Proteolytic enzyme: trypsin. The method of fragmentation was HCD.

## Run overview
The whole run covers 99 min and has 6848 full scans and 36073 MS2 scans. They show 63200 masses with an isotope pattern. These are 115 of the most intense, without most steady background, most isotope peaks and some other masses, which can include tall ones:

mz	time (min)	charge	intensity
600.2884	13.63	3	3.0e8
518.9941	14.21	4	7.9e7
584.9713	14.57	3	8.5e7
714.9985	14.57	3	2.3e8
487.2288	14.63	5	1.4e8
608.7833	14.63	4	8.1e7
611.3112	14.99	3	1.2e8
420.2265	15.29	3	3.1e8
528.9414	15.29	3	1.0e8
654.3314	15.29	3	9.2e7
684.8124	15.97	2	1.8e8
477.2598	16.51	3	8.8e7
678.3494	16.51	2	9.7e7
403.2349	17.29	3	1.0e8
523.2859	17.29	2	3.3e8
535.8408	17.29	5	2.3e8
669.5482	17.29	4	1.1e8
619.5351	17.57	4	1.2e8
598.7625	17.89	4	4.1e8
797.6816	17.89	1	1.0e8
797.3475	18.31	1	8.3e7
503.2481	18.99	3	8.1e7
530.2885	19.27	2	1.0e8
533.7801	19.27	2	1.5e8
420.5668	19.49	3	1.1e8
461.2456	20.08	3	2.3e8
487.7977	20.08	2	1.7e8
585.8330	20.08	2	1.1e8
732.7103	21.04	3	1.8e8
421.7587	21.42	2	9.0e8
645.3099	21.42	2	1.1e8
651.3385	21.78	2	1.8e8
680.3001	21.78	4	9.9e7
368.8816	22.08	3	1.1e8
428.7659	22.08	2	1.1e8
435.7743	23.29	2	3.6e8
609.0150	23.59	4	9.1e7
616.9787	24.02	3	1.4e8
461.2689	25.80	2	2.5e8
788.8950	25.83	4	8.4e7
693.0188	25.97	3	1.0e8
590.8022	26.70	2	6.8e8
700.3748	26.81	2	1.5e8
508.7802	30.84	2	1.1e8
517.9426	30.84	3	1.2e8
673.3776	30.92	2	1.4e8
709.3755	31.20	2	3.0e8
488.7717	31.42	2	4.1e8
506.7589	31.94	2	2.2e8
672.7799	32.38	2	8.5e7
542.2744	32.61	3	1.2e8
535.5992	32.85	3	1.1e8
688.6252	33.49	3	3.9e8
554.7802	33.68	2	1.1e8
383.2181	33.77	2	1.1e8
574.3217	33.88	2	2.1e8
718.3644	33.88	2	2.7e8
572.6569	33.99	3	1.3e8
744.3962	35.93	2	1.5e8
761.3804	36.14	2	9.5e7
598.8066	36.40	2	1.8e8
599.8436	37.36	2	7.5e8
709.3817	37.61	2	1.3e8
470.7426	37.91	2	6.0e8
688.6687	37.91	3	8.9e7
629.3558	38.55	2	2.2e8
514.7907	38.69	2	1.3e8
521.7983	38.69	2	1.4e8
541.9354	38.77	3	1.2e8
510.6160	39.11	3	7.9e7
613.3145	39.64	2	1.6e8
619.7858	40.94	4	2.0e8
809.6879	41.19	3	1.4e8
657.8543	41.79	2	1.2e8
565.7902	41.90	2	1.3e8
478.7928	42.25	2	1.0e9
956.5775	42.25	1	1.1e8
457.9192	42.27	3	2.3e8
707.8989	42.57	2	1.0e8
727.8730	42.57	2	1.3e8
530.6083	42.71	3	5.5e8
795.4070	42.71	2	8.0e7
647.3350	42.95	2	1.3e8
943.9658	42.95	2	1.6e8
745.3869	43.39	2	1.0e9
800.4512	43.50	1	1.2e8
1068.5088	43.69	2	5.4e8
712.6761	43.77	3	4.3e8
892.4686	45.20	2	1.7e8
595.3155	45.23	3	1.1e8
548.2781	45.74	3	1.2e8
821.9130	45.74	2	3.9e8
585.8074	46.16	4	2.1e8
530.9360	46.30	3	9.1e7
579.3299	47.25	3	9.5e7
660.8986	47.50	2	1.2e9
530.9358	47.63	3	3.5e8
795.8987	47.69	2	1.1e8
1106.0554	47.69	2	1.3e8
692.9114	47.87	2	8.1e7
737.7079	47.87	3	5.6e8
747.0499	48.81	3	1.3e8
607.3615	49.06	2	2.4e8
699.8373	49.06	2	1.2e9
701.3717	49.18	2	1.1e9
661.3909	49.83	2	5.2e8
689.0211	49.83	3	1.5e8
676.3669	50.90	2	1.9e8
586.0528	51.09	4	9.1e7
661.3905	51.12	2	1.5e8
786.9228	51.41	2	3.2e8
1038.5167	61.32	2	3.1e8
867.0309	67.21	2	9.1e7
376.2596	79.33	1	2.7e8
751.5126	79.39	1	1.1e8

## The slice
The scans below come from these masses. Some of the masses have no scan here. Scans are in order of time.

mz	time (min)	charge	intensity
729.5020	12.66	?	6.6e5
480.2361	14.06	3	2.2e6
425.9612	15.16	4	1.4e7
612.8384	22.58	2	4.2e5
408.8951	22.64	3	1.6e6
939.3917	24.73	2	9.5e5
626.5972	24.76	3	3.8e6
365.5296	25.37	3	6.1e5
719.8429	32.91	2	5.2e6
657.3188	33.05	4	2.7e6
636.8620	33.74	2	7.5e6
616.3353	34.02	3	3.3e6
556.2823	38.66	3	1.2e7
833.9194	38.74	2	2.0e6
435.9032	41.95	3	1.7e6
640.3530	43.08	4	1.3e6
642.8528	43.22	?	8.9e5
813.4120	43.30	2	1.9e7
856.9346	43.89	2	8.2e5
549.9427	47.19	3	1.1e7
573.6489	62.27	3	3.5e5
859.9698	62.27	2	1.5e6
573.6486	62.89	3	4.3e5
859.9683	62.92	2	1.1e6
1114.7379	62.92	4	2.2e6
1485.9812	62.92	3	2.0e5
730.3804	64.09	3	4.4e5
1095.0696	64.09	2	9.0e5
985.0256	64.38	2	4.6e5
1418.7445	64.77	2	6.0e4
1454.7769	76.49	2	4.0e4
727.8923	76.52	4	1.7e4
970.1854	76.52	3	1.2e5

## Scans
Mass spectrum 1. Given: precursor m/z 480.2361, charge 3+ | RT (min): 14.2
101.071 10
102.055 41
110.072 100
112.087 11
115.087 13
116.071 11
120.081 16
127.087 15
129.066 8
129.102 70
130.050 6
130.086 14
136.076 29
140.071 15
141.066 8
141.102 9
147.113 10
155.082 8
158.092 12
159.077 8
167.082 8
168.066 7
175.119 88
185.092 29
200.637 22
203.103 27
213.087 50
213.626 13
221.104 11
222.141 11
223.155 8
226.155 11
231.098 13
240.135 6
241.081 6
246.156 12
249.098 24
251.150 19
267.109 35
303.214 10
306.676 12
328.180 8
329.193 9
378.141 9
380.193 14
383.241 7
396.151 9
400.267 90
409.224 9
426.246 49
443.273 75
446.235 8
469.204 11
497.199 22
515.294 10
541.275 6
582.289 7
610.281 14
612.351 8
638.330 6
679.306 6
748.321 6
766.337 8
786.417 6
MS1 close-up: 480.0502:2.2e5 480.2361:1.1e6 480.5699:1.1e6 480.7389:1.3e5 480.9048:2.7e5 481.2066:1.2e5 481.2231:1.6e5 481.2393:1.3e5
Peak identities: none
Putative IDs: no reliable match

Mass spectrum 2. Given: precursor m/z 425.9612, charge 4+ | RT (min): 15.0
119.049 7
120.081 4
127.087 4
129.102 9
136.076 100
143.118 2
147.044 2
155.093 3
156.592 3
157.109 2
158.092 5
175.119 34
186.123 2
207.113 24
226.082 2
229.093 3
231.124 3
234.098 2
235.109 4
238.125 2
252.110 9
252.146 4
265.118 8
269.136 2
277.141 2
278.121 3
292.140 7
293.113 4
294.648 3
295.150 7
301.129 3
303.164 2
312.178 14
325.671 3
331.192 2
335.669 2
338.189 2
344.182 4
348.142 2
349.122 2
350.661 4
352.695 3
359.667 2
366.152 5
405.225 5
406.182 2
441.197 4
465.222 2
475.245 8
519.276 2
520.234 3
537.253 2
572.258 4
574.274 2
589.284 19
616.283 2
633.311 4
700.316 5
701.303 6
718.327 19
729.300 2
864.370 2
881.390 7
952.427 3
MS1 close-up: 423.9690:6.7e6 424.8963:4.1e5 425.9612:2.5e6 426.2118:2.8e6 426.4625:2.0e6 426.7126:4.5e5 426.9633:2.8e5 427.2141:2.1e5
Peak identities: 175.12: y1, 312.18: y2, 156.59: y2 2+, 475.25: y3, 238.13: y3 2+, 589.28: y4, 718.33: y5, 359.67: y5 2+, 881.39: y6, 441.20: y6 2+, 952.43: y7, 325.67: b5 2+, 157.11: y1-H2O, 158.09: y1-NH3, 572.26: y4-NH3, 700.32: y5-H2O, 701.30: y5-NH3, 350.66: y5-H2O 2+, 864.37: y6-NH3, 405.23: b3-NH3, 633.31: b5-NH3, 207.11: int(AY-CO), 229.09: int(NN), 235.11: int(AY), 252.11: int(HN), 265.12: int(YE-CO), 293.11: int(YE), 301.13: int(YH), 366.15: int(HNN), 465.22: int(HNNV), 537.25: int(K[+43.0058]HNN), 136.08: immonium Y
Putative IDs:
1. LK[+43.0058]HNNVAYENYHR (fair)
2. [+43.0058]-LKHNNVAYENYHR (speculative)
The doubt is over which residue is modified.

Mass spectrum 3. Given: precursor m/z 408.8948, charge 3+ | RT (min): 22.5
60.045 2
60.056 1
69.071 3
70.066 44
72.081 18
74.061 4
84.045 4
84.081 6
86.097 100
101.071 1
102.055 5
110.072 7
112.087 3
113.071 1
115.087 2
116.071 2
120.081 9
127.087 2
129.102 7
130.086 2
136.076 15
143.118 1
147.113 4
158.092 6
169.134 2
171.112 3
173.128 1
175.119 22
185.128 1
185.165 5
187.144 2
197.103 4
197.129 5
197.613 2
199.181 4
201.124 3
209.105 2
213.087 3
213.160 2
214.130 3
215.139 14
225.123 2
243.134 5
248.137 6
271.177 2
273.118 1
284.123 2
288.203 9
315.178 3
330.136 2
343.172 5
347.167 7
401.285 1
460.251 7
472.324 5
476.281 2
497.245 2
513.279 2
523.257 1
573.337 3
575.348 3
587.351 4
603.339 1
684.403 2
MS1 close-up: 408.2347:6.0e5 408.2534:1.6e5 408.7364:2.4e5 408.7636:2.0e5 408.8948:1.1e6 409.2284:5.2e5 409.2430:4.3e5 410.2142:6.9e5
Peak identities: 175.12: y1, 288.20: y2, 401.29: y3, 472.32: y4, 587.35: y5, 684.40: y6, 214.13: b2, 343.17: b3, 158.09: y1-NH3, 271.18: y2-NH3, 197.10: b2-NH3, 523.26: b5-H2O, 315.18: a3, 185.13: int(AL), 213.09: int(PD), 284.12: int(PDA), 70.07: immonium P, 74.06: immonium T, 84.05: immonium E-H2O, 86.10: immonium L/I, 102.06: immonium E, 112.09: immonium R-NH3
Putative IDs:
1. GREPTPDALLR (firm)

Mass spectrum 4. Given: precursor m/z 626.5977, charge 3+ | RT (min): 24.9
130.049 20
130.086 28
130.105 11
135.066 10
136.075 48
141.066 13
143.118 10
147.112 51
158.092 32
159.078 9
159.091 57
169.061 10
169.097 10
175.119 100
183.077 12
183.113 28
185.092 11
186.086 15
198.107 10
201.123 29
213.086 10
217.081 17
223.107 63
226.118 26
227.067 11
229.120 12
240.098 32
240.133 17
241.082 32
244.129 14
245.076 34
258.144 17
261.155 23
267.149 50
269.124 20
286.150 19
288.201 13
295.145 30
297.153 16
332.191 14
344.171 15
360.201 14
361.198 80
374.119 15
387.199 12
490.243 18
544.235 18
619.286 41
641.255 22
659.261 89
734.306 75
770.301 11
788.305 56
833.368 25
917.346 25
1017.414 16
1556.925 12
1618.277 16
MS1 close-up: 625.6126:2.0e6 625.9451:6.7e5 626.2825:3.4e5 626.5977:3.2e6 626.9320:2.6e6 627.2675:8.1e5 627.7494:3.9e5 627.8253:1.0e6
Peak identities: 175.12: y1, 361.20: y2, 490.24: y3, 619.29: y4, 734.31: y5, 286.15: b2, 544.24: b4, 659.26: b5, 788.31: b6, 917.35: b7, 158.09: y1-NH3, 344.17: y2-NH3, 269.12: b2-NH3, 135.07: b2-NH3 2+, 641.26: b5-H2O, 387.20: a3, 217.08: int(ED-CO), 227.07: int(ED-H2O), 245.08: int(ED), 374.12: int(EED), 159.09: immonium W
Putative IDs:
1. EREEDEEQVDEEWR (firm)

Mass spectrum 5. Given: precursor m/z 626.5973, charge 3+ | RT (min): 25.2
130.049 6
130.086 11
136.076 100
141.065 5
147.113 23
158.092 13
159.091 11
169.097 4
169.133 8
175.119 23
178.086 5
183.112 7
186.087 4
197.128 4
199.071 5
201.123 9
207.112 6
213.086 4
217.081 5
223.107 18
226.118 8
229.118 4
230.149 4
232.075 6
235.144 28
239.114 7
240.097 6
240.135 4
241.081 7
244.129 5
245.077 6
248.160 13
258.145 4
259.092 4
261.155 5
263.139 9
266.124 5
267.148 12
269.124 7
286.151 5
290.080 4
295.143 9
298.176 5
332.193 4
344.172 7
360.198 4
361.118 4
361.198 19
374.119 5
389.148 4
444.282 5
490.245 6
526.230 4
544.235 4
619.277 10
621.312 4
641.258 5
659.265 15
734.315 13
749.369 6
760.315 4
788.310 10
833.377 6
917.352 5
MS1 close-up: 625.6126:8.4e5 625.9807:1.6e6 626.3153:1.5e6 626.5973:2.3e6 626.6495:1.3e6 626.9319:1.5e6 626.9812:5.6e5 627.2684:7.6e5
The same precursor as scan 4 and at about the same time. The peaks in common include scan 4's b5, b6, b7, y1, y2, y3, y4 and y5.
Peak identities: 175.12: y1, 361.20: y2, 490.25: y3, 619.28: y4, 734.32: y5, 833.38: y6, 286.15: b2, 544.24: b4, 659.27: b5, 788.31: b6, 917.35: b7, 158.09: y1-NH3, 344.17: y2-NH3, 269.12: b2-NH3, 526.23: b4-H2O, 641.26: b5-H2O, 760.32: a6, 374.12: int(EED), 159.09: immonium W
Putative IDs:
1. EREEDEEQVDEEWR (firm)

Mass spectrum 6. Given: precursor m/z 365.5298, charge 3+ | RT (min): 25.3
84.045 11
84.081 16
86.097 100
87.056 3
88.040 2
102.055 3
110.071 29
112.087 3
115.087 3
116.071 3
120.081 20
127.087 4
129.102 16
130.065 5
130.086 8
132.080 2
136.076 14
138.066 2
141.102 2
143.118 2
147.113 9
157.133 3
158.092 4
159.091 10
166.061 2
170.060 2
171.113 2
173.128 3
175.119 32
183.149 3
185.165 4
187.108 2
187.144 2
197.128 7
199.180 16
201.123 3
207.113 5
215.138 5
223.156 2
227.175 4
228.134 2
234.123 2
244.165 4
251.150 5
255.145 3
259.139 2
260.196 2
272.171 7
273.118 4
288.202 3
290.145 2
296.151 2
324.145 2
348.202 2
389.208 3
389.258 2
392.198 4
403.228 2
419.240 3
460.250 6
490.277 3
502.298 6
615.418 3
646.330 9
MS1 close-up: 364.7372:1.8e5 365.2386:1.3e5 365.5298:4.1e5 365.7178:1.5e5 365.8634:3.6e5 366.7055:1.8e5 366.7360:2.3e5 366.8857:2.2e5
Peak identities: 175.12: y1, 290.15: y2, 460.25: y4, 646.33: y5, 392.20: y6 2+, 158.09: y1-NH3, 273.12: y2-NH3, 171.11: a2, 223.16: int(LH-CO), 251.15: int(LH), 296.15: int(HW-CO), 324.15: int(HW), 348.20: int(PLH), 86.10: immonium L/I, 88.04: immonium D, 110.07: immonium H, 112.09: immonium R-NH3, 159.09: immonium W
Putative IDs:
1. TPLHWAVDR (firm)

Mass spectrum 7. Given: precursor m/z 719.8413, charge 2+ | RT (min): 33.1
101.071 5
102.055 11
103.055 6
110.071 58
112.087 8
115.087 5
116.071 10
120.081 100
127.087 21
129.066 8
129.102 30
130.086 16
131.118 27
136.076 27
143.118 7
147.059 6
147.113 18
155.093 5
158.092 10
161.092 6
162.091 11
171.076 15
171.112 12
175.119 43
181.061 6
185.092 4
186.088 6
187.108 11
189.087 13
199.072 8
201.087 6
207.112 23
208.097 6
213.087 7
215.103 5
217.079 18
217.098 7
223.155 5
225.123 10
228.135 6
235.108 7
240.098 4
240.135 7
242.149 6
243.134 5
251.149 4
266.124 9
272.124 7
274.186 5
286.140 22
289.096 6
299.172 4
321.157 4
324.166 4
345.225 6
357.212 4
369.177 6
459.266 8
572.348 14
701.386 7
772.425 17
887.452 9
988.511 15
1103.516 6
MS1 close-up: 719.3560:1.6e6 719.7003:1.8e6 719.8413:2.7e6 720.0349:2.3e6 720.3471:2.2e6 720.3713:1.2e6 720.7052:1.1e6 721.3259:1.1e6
Peak identities: 175.12: y1, 274.19: y2, 345.23: y3, 459.27: y4, 572.35: y5, 701.39: y6, 772.43: y7, 887.45: y8, 988.51: y9, 1103.52: y10, 235.11: b2, 158.09: y1-NH3, 217.10: b2-H2O, 207.11: a2, 299.17: int(LNA), 102.06: immonium E, 112.09: immonium R-NH3, 120.08: immonium F
Putative IDs:
1. FSTDTDAELNAVR (firm)

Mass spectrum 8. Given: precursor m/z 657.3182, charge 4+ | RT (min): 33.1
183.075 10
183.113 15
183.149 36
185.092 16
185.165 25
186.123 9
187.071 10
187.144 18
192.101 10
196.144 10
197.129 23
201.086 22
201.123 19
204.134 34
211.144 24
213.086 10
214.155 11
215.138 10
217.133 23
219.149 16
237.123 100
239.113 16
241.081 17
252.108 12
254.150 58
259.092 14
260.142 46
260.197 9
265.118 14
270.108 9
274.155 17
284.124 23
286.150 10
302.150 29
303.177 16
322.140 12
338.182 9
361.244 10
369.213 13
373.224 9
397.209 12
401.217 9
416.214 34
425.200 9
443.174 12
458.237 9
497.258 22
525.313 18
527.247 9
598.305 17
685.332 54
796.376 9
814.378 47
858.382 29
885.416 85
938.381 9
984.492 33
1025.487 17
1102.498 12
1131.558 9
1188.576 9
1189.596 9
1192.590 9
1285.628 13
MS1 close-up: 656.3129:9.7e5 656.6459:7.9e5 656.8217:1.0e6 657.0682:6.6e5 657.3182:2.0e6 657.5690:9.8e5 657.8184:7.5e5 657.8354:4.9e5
Peak identities: 303.18: y2, 497.26: y4, 598.31: y5, 685.33: y6, 814.38: y7, 885.42: y8, 984.49: y9, 1131.56: y10, 1188.58: y11, 1285.63: y12, 286.15: y2-NH3, 796.38: y7-H2O, 254.15: b3-H2O, 302.15: int(PGF), 401.22: int(IWT)
Putative IDs:
1. ATVIWTHNDGTGSPGFVAESTGHQR picked at isotope +1 (good)

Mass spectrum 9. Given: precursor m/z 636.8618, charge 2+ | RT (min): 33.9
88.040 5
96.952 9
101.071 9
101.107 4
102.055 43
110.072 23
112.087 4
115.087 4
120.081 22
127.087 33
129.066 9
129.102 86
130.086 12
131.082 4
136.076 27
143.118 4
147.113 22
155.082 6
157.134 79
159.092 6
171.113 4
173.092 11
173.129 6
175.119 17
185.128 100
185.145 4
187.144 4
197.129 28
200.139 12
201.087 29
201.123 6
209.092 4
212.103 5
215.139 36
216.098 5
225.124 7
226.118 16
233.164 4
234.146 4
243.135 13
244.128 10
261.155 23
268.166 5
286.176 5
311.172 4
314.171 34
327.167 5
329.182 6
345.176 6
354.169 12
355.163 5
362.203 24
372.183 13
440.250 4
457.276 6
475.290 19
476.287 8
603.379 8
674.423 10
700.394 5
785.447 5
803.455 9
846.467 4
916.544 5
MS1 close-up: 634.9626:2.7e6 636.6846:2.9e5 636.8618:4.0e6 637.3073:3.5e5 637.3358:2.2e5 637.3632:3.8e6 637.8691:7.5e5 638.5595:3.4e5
Peak identities: none
Putative IDs: not identified

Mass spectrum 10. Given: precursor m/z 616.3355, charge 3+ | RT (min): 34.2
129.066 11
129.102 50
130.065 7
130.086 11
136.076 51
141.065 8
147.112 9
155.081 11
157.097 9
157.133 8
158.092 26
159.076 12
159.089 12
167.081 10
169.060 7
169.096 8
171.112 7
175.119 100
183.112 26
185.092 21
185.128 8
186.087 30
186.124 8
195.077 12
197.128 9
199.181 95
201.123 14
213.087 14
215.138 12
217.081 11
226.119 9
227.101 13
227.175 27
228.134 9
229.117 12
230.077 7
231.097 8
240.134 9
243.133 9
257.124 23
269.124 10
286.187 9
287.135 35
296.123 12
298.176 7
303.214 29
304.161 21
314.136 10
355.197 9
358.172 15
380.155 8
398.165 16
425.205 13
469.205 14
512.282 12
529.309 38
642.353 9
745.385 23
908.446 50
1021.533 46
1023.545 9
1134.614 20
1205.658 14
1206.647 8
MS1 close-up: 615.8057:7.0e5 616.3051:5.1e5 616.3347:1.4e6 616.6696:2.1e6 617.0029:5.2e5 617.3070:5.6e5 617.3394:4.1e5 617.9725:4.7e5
Peak identities: 175.12: y1, 303.21: y2, 529.31: y4, 745.39: y6, 908.45: y7, 1021.53: y8, 1134.61: y9, 1205.66: y10, 227.18: b2, 158.09: y1-NH3, 286.19: y2-NH3, 512.28: y4-NH3, 199.18: a2, 141.07: int(TG-H2O), 157.13: int(AI-CO), 159.08: int(TG), 185.13: int(AI), 186.09: int(GQ), 213.09: int(ET-H2O), 215.14: int(LE-CO), 217.08: int(SE), 227.10: int(EP), 231.10: int(ET), 243.13: int(LE), 257.12: int(GQA), 269.12: int(TGQ-H2O), 287.14: int(TGQ), 296.12: int(SEP-H2O), 314.14: int(SEP), 355.20: int(PEK), 358.17: int(TGQA), 136.08: immonium Y
Putative IDs:
1. LLETGQAIIYSEPEKR (firm)

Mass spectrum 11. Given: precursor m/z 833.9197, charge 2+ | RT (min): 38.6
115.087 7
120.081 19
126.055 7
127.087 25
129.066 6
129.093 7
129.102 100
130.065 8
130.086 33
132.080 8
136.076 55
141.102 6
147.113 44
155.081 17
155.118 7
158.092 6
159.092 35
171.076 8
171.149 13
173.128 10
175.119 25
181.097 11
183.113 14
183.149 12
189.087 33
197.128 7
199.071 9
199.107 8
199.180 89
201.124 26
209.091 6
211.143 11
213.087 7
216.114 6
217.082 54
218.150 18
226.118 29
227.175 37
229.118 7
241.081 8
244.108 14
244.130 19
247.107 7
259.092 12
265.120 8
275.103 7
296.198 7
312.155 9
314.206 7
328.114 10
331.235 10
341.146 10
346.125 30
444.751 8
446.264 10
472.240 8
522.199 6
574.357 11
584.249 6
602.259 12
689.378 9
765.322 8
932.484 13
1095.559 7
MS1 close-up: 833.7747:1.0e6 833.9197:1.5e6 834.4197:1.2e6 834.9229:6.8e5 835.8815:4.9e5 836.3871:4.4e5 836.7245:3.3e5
Peak identities: 147.11: y1, 218.15: y2, 331.24: y3, 446.26: y4, 574.36: y5, 689.38: y6, 932.48: y8, 1095.56: y9, 227.18: b2, 314.21: b3, 129.10: y1-H2O, 130.09: y1-NH3, 201.12: y2-NH3, 296.20: b3-H2O, 199.18: a2, 328.11: int(SEE-H2O), 346.13: int(SEE), 472.24: int(DKDL), 522.20: int(YGWD), 136.08: immonium Y, 159.09: immonium W
Putative IDs:
1. ILSEEYGWDKDLAK (firm)

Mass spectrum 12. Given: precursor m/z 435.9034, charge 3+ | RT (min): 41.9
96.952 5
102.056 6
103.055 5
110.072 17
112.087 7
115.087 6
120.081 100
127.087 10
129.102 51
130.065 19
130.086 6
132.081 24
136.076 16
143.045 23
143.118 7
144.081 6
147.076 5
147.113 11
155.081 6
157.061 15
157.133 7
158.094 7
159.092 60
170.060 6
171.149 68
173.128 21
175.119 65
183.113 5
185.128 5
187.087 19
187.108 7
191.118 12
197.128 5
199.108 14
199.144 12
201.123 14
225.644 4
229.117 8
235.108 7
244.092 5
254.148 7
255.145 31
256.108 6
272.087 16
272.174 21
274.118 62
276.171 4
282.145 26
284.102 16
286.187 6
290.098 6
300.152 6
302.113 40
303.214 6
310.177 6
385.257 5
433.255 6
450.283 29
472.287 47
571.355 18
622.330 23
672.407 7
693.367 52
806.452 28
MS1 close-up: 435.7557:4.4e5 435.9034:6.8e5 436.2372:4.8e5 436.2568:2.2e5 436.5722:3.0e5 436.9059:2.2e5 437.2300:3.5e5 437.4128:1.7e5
Peak identities: 175.12: y1, 303.21: y2, 450.28: y3, 225.64: y3 2+, 622.33: y5, 693.37: y6, 806.45: y7, 199.14: b2, 158.09: y1-NH3, 286.19: y2-NH3, 433.26: y3-NH3, 171.15: a2, 244.09: int(AGD), 112.09: immonium R-NH3, 120.08: immonium F, 159.09: immonium W
Putative IDs:
1. VVDWLAGDFKR (firm)

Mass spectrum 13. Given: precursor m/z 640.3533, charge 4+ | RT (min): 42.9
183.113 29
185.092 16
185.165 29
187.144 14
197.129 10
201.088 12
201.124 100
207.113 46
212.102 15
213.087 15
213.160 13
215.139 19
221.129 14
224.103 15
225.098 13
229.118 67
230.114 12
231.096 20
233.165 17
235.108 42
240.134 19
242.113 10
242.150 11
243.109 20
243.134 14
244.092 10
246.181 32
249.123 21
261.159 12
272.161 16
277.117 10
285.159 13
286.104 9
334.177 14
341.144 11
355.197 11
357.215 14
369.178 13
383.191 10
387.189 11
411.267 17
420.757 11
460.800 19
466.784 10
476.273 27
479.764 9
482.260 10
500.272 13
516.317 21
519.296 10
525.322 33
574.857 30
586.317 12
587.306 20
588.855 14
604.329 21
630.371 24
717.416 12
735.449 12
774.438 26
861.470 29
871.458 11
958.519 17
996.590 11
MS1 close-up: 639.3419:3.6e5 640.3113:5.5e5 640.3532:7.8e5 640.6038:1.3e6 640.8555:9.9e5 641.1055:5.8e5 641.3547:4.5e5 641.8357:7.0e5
Peak identities: none
Putative IDs: no reliable match

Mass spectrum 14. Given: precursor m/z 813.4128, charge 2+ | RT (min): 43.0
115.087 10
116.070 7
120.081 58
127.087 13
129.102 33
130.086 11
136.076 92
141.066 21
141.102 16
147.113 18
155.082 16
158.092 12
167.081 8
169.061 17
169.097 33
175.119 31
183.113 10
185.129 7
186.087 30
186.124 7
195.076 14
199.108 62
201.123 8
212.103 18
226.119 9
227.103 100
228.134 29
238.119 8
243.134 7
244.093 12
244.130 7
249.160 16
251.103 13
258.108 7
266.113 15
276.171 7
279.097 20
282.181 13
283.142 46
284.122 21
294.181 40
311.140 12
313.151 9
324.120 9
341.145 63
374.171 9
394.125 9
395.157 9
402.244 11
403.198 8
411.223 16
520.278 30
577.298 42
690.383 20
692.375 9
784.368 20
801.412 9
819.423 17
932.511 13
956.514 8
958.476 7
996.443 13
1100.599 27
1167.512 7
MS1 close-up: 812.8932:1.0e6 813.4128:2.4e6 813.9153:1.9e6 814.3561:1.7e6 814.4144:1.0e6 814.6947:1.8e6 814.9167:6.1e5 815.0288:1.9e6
Peak identities: 147.11: y1, 294.18: y2, 520.28: y4, 577.30: y5, 690.38: y6, 819.42: y7, 932.51: y8, 1100.60: y10, 186.09: b2, 283.14: b3, 129.10: y1-H2O, 130.09: y1-NH3, 276.17: y2-H2O, 801.41: y7-H2O, 169.06: b2-NH3, 266.11: b3-NH3, 395.16: b4-NH3, 158.09: a2, 282.18: int(PAI), 284.12: int(GPE), 341.15: int(NPE), 374.17: int(PEF), 411.22: int(PAIE), 120.08: immonium F
Putative IDs:
1. ANPENPAIELGPEFK (firm)

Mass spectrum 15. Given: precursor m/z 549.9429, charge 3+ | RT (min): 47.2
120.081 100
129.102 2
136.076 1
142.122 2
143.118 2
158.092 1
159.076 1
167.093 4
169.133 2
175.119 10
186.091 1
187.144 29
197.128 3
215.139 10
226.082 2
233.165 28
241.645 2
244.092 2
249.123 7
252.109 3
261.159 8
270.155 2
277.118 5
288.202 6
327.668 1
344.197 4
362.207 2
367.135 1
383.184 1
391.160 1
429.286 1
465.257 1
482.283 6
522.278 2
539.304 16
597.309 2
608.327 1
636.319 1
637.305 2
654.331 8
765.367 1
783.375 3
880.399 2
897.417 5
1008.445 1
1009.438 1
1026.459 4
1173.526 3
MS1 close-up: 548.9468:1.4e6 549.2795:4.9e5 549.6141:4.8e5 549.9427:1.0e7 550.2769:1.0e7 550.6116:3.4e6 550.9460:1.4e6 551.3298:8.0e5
Peak identities: 175.12: y1, 482.28: y3, 241.65: y3 2+, 897.42: y6, 1026.46: y7, 1173.53: y8, 158.09: y1-NH3, 465.26: y3-NH3, 765.37: y5-NH3, 880.40: y6-NH3, 1008.45: y7-H2O, 1009.44: y7-NH3, 120.08: immonium F, 136.08: immonium Y
Putative IDs:
1. FKKAM[+15.9949]EDYHLH[+57.0215]R (speculative)
2. DQLM[+15.9949]TNEIRELNR (speculative)
Another sequence also explains some of the peaks.

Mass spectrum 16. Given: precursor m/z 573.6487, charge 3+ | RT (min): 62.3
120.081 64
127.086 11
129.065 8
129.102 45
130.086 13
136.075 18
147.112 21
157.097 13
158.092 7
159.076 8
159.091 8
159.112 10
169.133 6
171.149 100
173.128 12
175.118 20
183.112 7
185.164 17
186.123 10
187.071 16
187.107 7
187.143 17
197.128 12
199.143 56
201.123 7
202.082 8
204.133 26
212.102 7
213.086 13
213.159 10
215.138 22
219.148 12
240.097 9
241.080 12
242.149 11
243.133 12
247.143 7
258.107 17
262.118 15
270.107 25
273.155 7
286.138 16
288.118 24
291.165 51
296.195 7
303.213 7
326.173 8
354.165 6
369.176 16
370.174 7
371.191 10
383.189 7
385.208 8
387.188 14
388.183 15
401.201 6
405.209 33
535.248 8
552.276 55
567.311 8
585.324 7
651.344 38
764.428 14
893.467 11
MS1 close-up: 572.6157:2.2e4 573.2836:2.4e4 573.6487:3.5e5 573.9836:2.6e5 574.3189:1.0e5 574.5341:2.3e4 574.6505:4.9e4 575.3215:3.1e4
Peak identities: 147.11: y1, 204.13: y2, 291.17: y3, 405.21: y4, 552.28: y5, 651.34: y6, 326.17: y6 2+, 764.43: y7, 893.47: y8, 199.14: b2, 585.32: b6, 129.10: y1-H2O, 130.09: y1-NH3, 186.12: y2-H2O, 187.11: y2-NH3, 273.16: y3-H2O, 388.18: y4-NH3, 535.25: y5-NH3, 567.31: b6-H2O, 171.15: a2, 157.10: int(VG), 159.08: int(GE-CO), 185.16: int(IV-CO), 187.07: int(GE), 187.14: int(TL-CO), 197.13: int(TL-H2O), 202.08: int(NS), 213.16: int(IV), 215.14: int(TL), 219.15: int(VF-CO), 240.10: int(QE-H2O), 242.15: int(LQ), 243.13: int(EI), 247.14: int(VF), 258.11: int(QE), 262.12: int(FN), 270.11: int(GET-H2O), 286.14: int(VGE), 288.12: int(GET), 371.19: int(LQE), 385.21: int(VVGE), 387.19: int(VGET), 401.20: int(GETL), 120.08: immonium F
Putative IDs:
1. VVVGETLQEIVFNSGK (firm)

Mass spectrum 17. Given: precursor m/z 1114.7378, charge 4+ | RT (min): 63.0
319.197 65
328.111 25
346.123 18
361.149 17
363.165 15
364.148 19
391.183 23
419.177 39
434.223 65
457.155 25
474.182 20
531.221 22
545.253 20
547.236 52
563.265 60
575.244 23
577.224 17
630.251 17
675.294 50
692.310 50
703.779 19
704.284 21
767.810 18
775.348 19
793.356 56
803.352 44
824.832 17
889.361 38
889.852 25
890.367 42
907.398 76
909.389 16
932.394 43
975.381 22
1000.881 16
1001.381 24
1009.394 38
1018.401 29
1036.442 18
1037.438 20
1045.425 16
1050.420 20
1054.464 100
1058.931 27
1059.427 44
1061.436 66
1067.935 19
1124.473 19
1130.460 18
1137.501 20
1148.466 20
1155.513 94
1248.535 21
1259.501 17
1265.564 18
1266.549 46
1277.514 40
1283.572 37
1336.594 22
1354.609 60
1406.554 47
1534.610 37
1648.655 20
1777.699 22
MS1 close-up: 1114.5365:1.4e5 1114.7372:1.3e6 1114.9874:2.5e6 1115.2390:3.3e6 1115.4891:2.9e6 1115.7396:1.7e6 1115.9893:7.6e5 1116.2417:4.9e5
Peak identities: 319.20: y3, 434.22: y4, 563.27: y5, 692.31: y6, 793.36: y7, 907.40: y8, 1054.46: y9, 1155.51: y10, 1283.57: y11, 1354.61: y12, 419.18: b4, 547.24: b5, 675.29: b6, 803.35: b7, 932.39: b8, 1061.44: b9, 531.22: b9 2+, 1148.47: b10, 1277.51: b11, 1406.55: b12, 703.78: b12 2+, 1534.61: b13, 767.81: b13 2+, 1648.66: b14, 824.83: b14 2+, 1777.70: b15, 1018.40: b18 2+, 1067.94: b19 2+, 1124.47: b20 2+, 545.25: y5-H2O, 775.35: y7-H2O, 890.37: y8-NH3, 1037.44: y9-NH3, 1137.50: y10-H2O, 1265.56: y11-H2O, 1266.55: y11-NH3, 1336.59: y12-H2O, 1130.46: b10-H2O, 1259.50: b11-H2O, 630.25: b11-H2O 2+, 1009.39: b18-H2O 2+, 1058.93: b19-H2O 2+, 1059.43: b19-NH3 2+, 391.18: a4, 328.11: int(EES-H2O), 346.12: int(EES), 363.17: int(TFN), 364.15: int(SEF), 474.18: int(QEES), 704.28: b12 2+ isotope
Putative IDs:
1. SGHHQQQEESEEQNEGNSVLSGFSSEFLAQTFNTEEDTAK (firm)

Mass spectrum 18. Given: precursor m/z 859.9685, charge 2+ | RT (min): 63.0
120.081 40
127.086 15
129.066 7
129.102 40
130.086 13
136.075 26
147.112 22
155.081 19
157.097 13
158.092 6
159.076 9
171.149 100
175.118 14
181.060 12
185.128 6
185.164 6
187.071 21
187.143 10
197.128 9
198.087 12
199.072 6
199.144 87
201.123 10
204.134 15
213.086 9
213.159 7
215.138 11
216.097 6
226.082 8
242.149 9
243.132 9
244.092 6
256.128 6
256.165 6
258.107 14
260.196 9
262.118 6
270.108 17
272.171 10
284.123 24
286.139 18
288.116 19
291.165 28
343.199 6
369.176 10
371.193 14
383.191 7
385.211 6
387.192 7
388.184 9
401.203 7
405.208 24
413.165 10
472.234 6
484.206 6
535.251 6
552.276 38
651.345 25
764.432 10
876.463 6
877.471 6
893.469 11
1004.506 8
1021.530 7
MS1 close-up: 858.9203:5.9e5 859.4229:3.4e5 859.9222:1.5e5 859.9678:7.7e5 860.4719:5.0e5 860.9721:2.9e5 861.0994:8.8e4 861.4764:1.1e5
The same neutral mass as scan 16, at another charge. Shared peaks include scan 16's y1, y2, y3, y4, y5, y6, y7 and y8.
Peak identities: 147.11: y1, 204.13: y2, 291.17: y3, 405.21: y4, 552.28: y5, 651.35: y6, 764.43: y7, 893.47: y8, 1021.53: y9, 199.14: b2, 129.10: y1-H2O, 130.09: y1-NH3, 388.18: y4-NH3, 535.25: y5-NH3, 1004.51: y9-NH3, 171.15: a2, 157.10: int(VG), 159.08: int(GE-CO), 185.16: int(IV-CO), 187.07: int(GE), 187.14: int(TL-CO), 197.13: int(TL-H2O), 213.16: int(IV), 215.14: int(TL), 242.15: int(LQ), 243.13: int(EI), 256.17: int(VVG), 258.11: int(QE), 262.12: int(FN), 270.11: int(GET-H2O), 286.14: int(VGE), 288.12: int(GET), 343.20: int(TLQ), 371.19: int(LQE), 401.20: int(GETL), 120.08: immonium F
Putative IDs:
1. VVVGETLQEIVFNSGK (firm)

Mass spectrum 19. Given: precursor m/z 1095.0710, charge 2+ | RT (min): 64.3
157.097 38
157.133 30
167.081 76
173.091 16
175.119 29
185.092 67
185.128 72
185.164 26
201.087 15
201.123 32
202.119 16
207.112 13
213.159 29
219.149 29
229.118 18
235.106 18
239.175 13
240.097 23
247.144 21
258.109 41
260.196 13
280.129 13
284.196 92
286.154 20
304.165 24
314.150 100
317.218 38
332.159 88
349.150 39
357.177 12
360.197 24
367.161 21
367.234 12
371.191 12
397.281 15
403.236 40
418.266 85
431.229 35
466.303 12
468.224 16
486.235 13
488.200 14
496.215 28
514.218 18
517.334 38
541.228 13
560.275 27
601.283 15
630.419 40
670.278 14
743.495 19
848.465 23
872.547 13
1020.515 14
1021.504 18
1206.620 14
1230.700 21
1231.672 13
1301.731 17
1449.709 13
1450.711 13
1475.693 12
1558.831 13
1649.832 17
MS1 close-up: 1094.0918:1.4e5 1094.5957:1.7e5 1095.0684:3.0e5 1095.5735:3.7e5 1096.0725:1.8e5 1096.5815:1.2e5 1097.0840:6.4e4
Peak identities: 260.20: y2, 317.22: y3, 418.27: y4, 517.33: y5, 630.42: y6, 743.50: y7, 872.55: y8, 1230.70: y11, 1301.73: y12, 1558.83: y14, 201.09: b2, 280.13: b3-H2O, 367.16: b4-H2O, 173.09: a2, 314.15: int(PSF-H2O), 332.16: int(PSF), 357.18: int(VEQ), 371.19: int(QEI), 431.23: int(PSFV), 488.20: int(TEQE), 560.28: int(PSFVE)
Putative IDs:
1. EAPSFVEQATEQEILVTGIK (firm)

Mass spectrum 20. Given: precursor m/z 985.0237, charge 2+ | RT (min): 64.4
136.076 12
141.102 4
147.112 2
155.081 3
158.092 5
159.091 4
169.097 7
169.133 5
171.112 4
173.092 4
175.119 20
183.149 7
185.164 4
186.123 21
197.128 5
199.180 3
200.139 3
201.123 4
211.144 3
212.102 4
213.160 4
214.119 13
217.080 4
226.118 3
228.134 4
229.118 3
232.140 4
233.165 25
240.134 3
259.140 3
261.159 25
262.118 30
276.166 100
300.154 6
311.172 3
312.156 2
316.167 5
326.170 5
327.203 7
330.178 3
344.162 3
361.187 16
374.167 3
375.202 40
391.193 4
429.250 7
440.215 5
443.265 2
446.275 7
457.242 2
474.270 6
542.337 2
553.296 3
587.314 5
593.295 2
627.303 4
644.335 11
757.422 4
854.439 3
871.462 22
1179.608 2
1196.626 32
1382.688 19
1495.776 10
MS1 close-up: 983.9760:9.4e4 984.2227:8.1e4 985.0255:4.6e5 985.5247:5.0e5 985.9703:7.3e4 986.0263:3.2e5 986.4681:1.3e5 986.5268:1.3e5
Peak identities: 175.12: y1, 276.17: y2, 391.19: y3, 587.31: y5, 644.34: y6, 757.42: y7, 871.46: y8, 1196.63: y11, 1382.69: y13, 1495.78: y14, 261.16: b2, 375.20: b3, 474.27: b4, 158.09: y1-NH3, 259.14: y2-NH3, 374.17: y3-NH3, 627.30: y6-NH3, 854.44: y8-NH3, 1179.61: y11-NH3, 457.24: b4-NH3, 233.17: a2, 446.28: a4, 155.08: int(GP), 169.13: int(PV-CO), 171.11: int(LG), 183.15: int(PI-CO), 185.16: int(VL-CO), 186.12: int(NV-CO), 197.13: int(PV), 200.14: int(NL-CO), 201.12: int(ID-CO), 211.14: int(PI), 213.16: int(VL), 214.12: int(NV), 217.08: int(DT), 228.13: int(NL), 229.12: int(ID), 262.12: int(FN), 300.15: int(LGE), 312.16: int(PVD), 326.17: int(PID), 327.20: int(NVL), 361.19: int(FNV), 440.22: int(PIDN), 553.30: int(PIDNL)
Putative IDs:
1. IFNVLGEPIDNLGPVDTR (firm)

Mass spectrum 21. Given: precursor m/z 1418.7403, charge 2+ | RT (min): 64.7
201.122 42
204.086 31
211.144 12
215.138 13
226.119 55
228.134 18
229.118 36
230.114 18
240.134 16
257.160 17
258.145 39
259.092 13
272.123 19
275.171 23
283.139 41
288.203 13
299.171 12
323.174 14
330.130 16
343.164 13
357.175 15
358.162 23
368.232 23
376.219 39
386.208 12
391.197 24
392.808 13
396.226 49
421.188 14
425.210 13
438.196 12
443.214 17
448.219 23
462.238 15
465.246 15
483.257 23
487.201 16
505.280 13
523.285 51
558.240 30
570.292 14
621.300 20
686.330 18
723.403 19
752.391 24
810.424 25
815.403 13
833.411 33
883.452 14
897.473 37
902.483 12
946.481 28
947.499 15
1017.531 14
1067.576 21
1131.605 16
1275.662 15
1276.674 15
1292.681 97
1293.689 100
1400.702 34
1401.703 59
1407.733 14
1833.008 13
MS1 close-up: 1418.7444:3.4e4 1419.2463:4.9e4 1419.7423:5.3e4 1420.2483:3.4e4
Peak identities: 275.17: y2, 376.22: y3, 523.29: y4, 723.40: y6, 810.42: y7, 897.47: y8, 1067.58: y10, 1292.68: y12, 391.20: b3, 833.41: b7, 946.48: b8, 1017.53: b9, 257.16: y2-H2O, 258.15: y2-NH3, 505.28: y4-H2O, 1275.66: y12-NH3, 815.40: b7-H2O, 283.14: int(PQG), 299.17: int(ALN), 330.13: int(EEA), 358.16: int(DLE), 396.23: int(PQGL), 443.21: int(LEEA), 483.26: int(PQGLS), 487.20: int(DLEE), 1276.67: y12-NH3 isotope, 1293.69: y12 isotope
Putative IDs:
1. FKDLEEAIALNNSVPQGLSSSIFTQK (good)

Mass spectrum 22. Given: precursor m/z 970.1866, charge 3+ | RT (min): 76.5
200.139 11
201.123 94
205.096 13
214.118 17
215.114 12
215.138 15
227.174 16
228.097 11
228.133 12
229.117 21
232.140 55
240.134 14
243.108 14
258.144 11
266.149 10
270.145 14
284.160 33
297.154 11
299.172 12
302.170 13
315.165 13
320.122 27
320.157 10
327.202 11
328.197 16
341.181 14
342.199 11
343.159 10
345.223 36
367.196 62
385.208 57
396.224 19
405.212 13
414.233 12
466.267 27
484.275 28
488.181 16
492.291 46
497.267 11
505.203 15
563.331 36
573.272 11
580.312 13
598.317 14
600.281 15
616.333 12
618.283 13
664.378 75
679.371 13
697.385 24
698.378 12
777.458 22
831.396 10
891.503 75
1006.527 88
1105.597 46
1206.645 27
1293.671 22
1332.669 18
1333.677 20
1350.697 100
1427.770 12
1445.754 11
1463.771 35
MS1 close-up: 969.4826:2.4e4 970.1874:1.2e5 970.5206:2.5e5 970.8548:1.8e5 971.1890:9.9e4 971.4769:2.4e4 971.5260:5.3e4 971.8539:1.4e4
Peak identities: 232.14: y2, 345.22: y3, 492.29: y4, 563.33: y5, 664.38: y6, 777.46: y7, 891.50: y8, 1006.53: y9, 1105.60: y10, 1206.65: y11, 1293.67: y12, 1350.70: y13, 1463.77: y14, 201.12: b2, 302.17: b3, 616.33: b7, 1332.67: b14, 1445.75: b15, 215.11: y2-NH3, 328.20: y3-NH3, 1333.68: y13-NH3, 284.16: b3-H2O, 385.21: b4-H2O, 484.28: b5-H2O, 598.32: b7-H2O, 697.39: b8-H2O, 200.14: int(NL-CO), 205.10: int(GF), 214.12: int(VGG), 215.14: int(LT), 227.17: int(IL), 228.13: int(NL), 229.12: int(DI), 240.13: int(TVG-H2O), 243.11: int(GQG), 258.14: int(TVG), 299.17: int(IGQ), 315.17: int(TVGG), 320.12: int(GFD), 320.16: int(TAF), 327.20: int(GGVI), 342.20: int(DIL), 343.16: int(DNL)
Putative IDs:
1. SLTTVGGVIGQGFDILGSTVDNLTAFLGR (firm)

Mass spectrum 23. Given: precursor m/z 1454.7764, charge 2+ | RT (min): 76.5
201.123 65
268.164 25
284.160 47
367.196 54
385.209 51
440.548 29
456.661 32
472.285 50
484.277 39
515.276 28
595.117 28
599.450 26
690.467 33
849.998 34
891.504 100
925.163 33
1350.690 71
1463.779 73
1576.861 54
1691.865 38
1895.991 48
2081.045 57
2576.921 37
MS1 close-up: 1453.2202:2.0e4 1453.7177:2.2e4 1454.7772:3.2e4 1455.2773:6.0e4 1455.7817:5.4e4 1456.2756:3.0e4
Same neutral mass as scan 22, at another charge and at about the same time. The peaks in common include scan 22's b2, y8, y13 and y14.
Peak identities: 891.50: y8, 1350.69: y13, 1463.78: y14, 1576.86: y15, 1691.87: y16, 1895.99: y18, 2081.05: y20, 201.12: b2, 284.16: b3-H2O, 385.21: b4-H2O, 484.28: b5-H2O
Putative IDs:
1. SLTTVGGVIGQGFDILGSTVDNLTAFLGR (good)

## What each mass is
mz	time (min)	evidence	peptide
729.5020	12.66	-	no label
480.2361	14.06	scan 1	no label
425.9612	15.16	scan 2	LK[+43.0058]HNNVAYENYHR (site uncertain)
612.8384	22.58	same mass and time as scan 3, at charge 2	GREPTPDALLR
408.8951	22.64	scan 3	GREPTPDALLR
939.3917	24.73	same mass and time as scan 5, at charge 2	EREEDEEQVDEEWR
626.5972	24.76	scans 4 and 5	EREEDEEQVDEEWR
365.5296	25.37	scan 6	TPLHWAVDR
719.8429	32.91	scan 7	FSTDTDAELNAVR
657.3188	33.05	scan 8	ATVIWTHNDGTGSPGFVAESTGHQR picked at isotope +1
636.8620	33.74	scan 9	no label
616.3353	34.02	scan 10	LLETGQAIIYSEPEKR
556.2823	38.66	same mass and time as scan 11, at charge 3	ILSEEYGWDKDLAK
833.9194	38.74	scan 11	ILSEEYGWDKDLAK
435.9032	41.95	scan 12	VVDWLAGDFKR
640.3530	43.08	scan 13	no label
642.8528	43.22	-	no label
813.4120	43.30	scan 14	ANPENPAIELGPEFK
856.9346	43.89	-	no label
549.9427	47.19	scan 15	FKKAM[+15.9949]EDYHLH[+57.0215]R (only a guess)
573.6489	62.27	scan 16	VVVGETLQEIVFNSGK
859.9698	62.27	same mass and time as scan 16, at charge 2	VVVGETLQEIVFNSGK
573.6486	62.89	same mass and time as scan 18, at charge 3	VVVGETLQEIVFNSGK
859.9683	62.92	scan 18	VVVGETLQEIVFNSGK
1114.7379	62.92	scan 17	SGHHQQQEESEEQNEGNSVLSGFSSEFLAQTFNTEEDTAK
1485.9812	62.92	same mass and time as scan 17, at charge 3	SGHHQQQEESEEQNEGNSVLSGFSSEFLAQTFNTEEDTAK
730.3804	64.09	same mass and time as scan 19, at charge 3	EAPSFVEQATEQEILVTGIK
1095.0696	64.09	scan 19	EAPSFVEQATEQEILVTGIK
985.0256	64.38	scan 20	IFNVLGEPIDNLGPVDTR
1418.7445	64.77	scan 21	FKDLEEAIALNNSVPQGLSSSIFTQK
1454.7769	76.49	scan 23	SLTTVGGVIGQGFDILGSTVDNLTAFLGR
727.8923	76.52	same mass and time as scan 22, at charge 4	SLTTVGGVIGQGFDILGSTVDNLTAFLGR
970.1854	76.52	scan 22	SLTTVGGVIGQGFDILGSTVDNLTAFLGR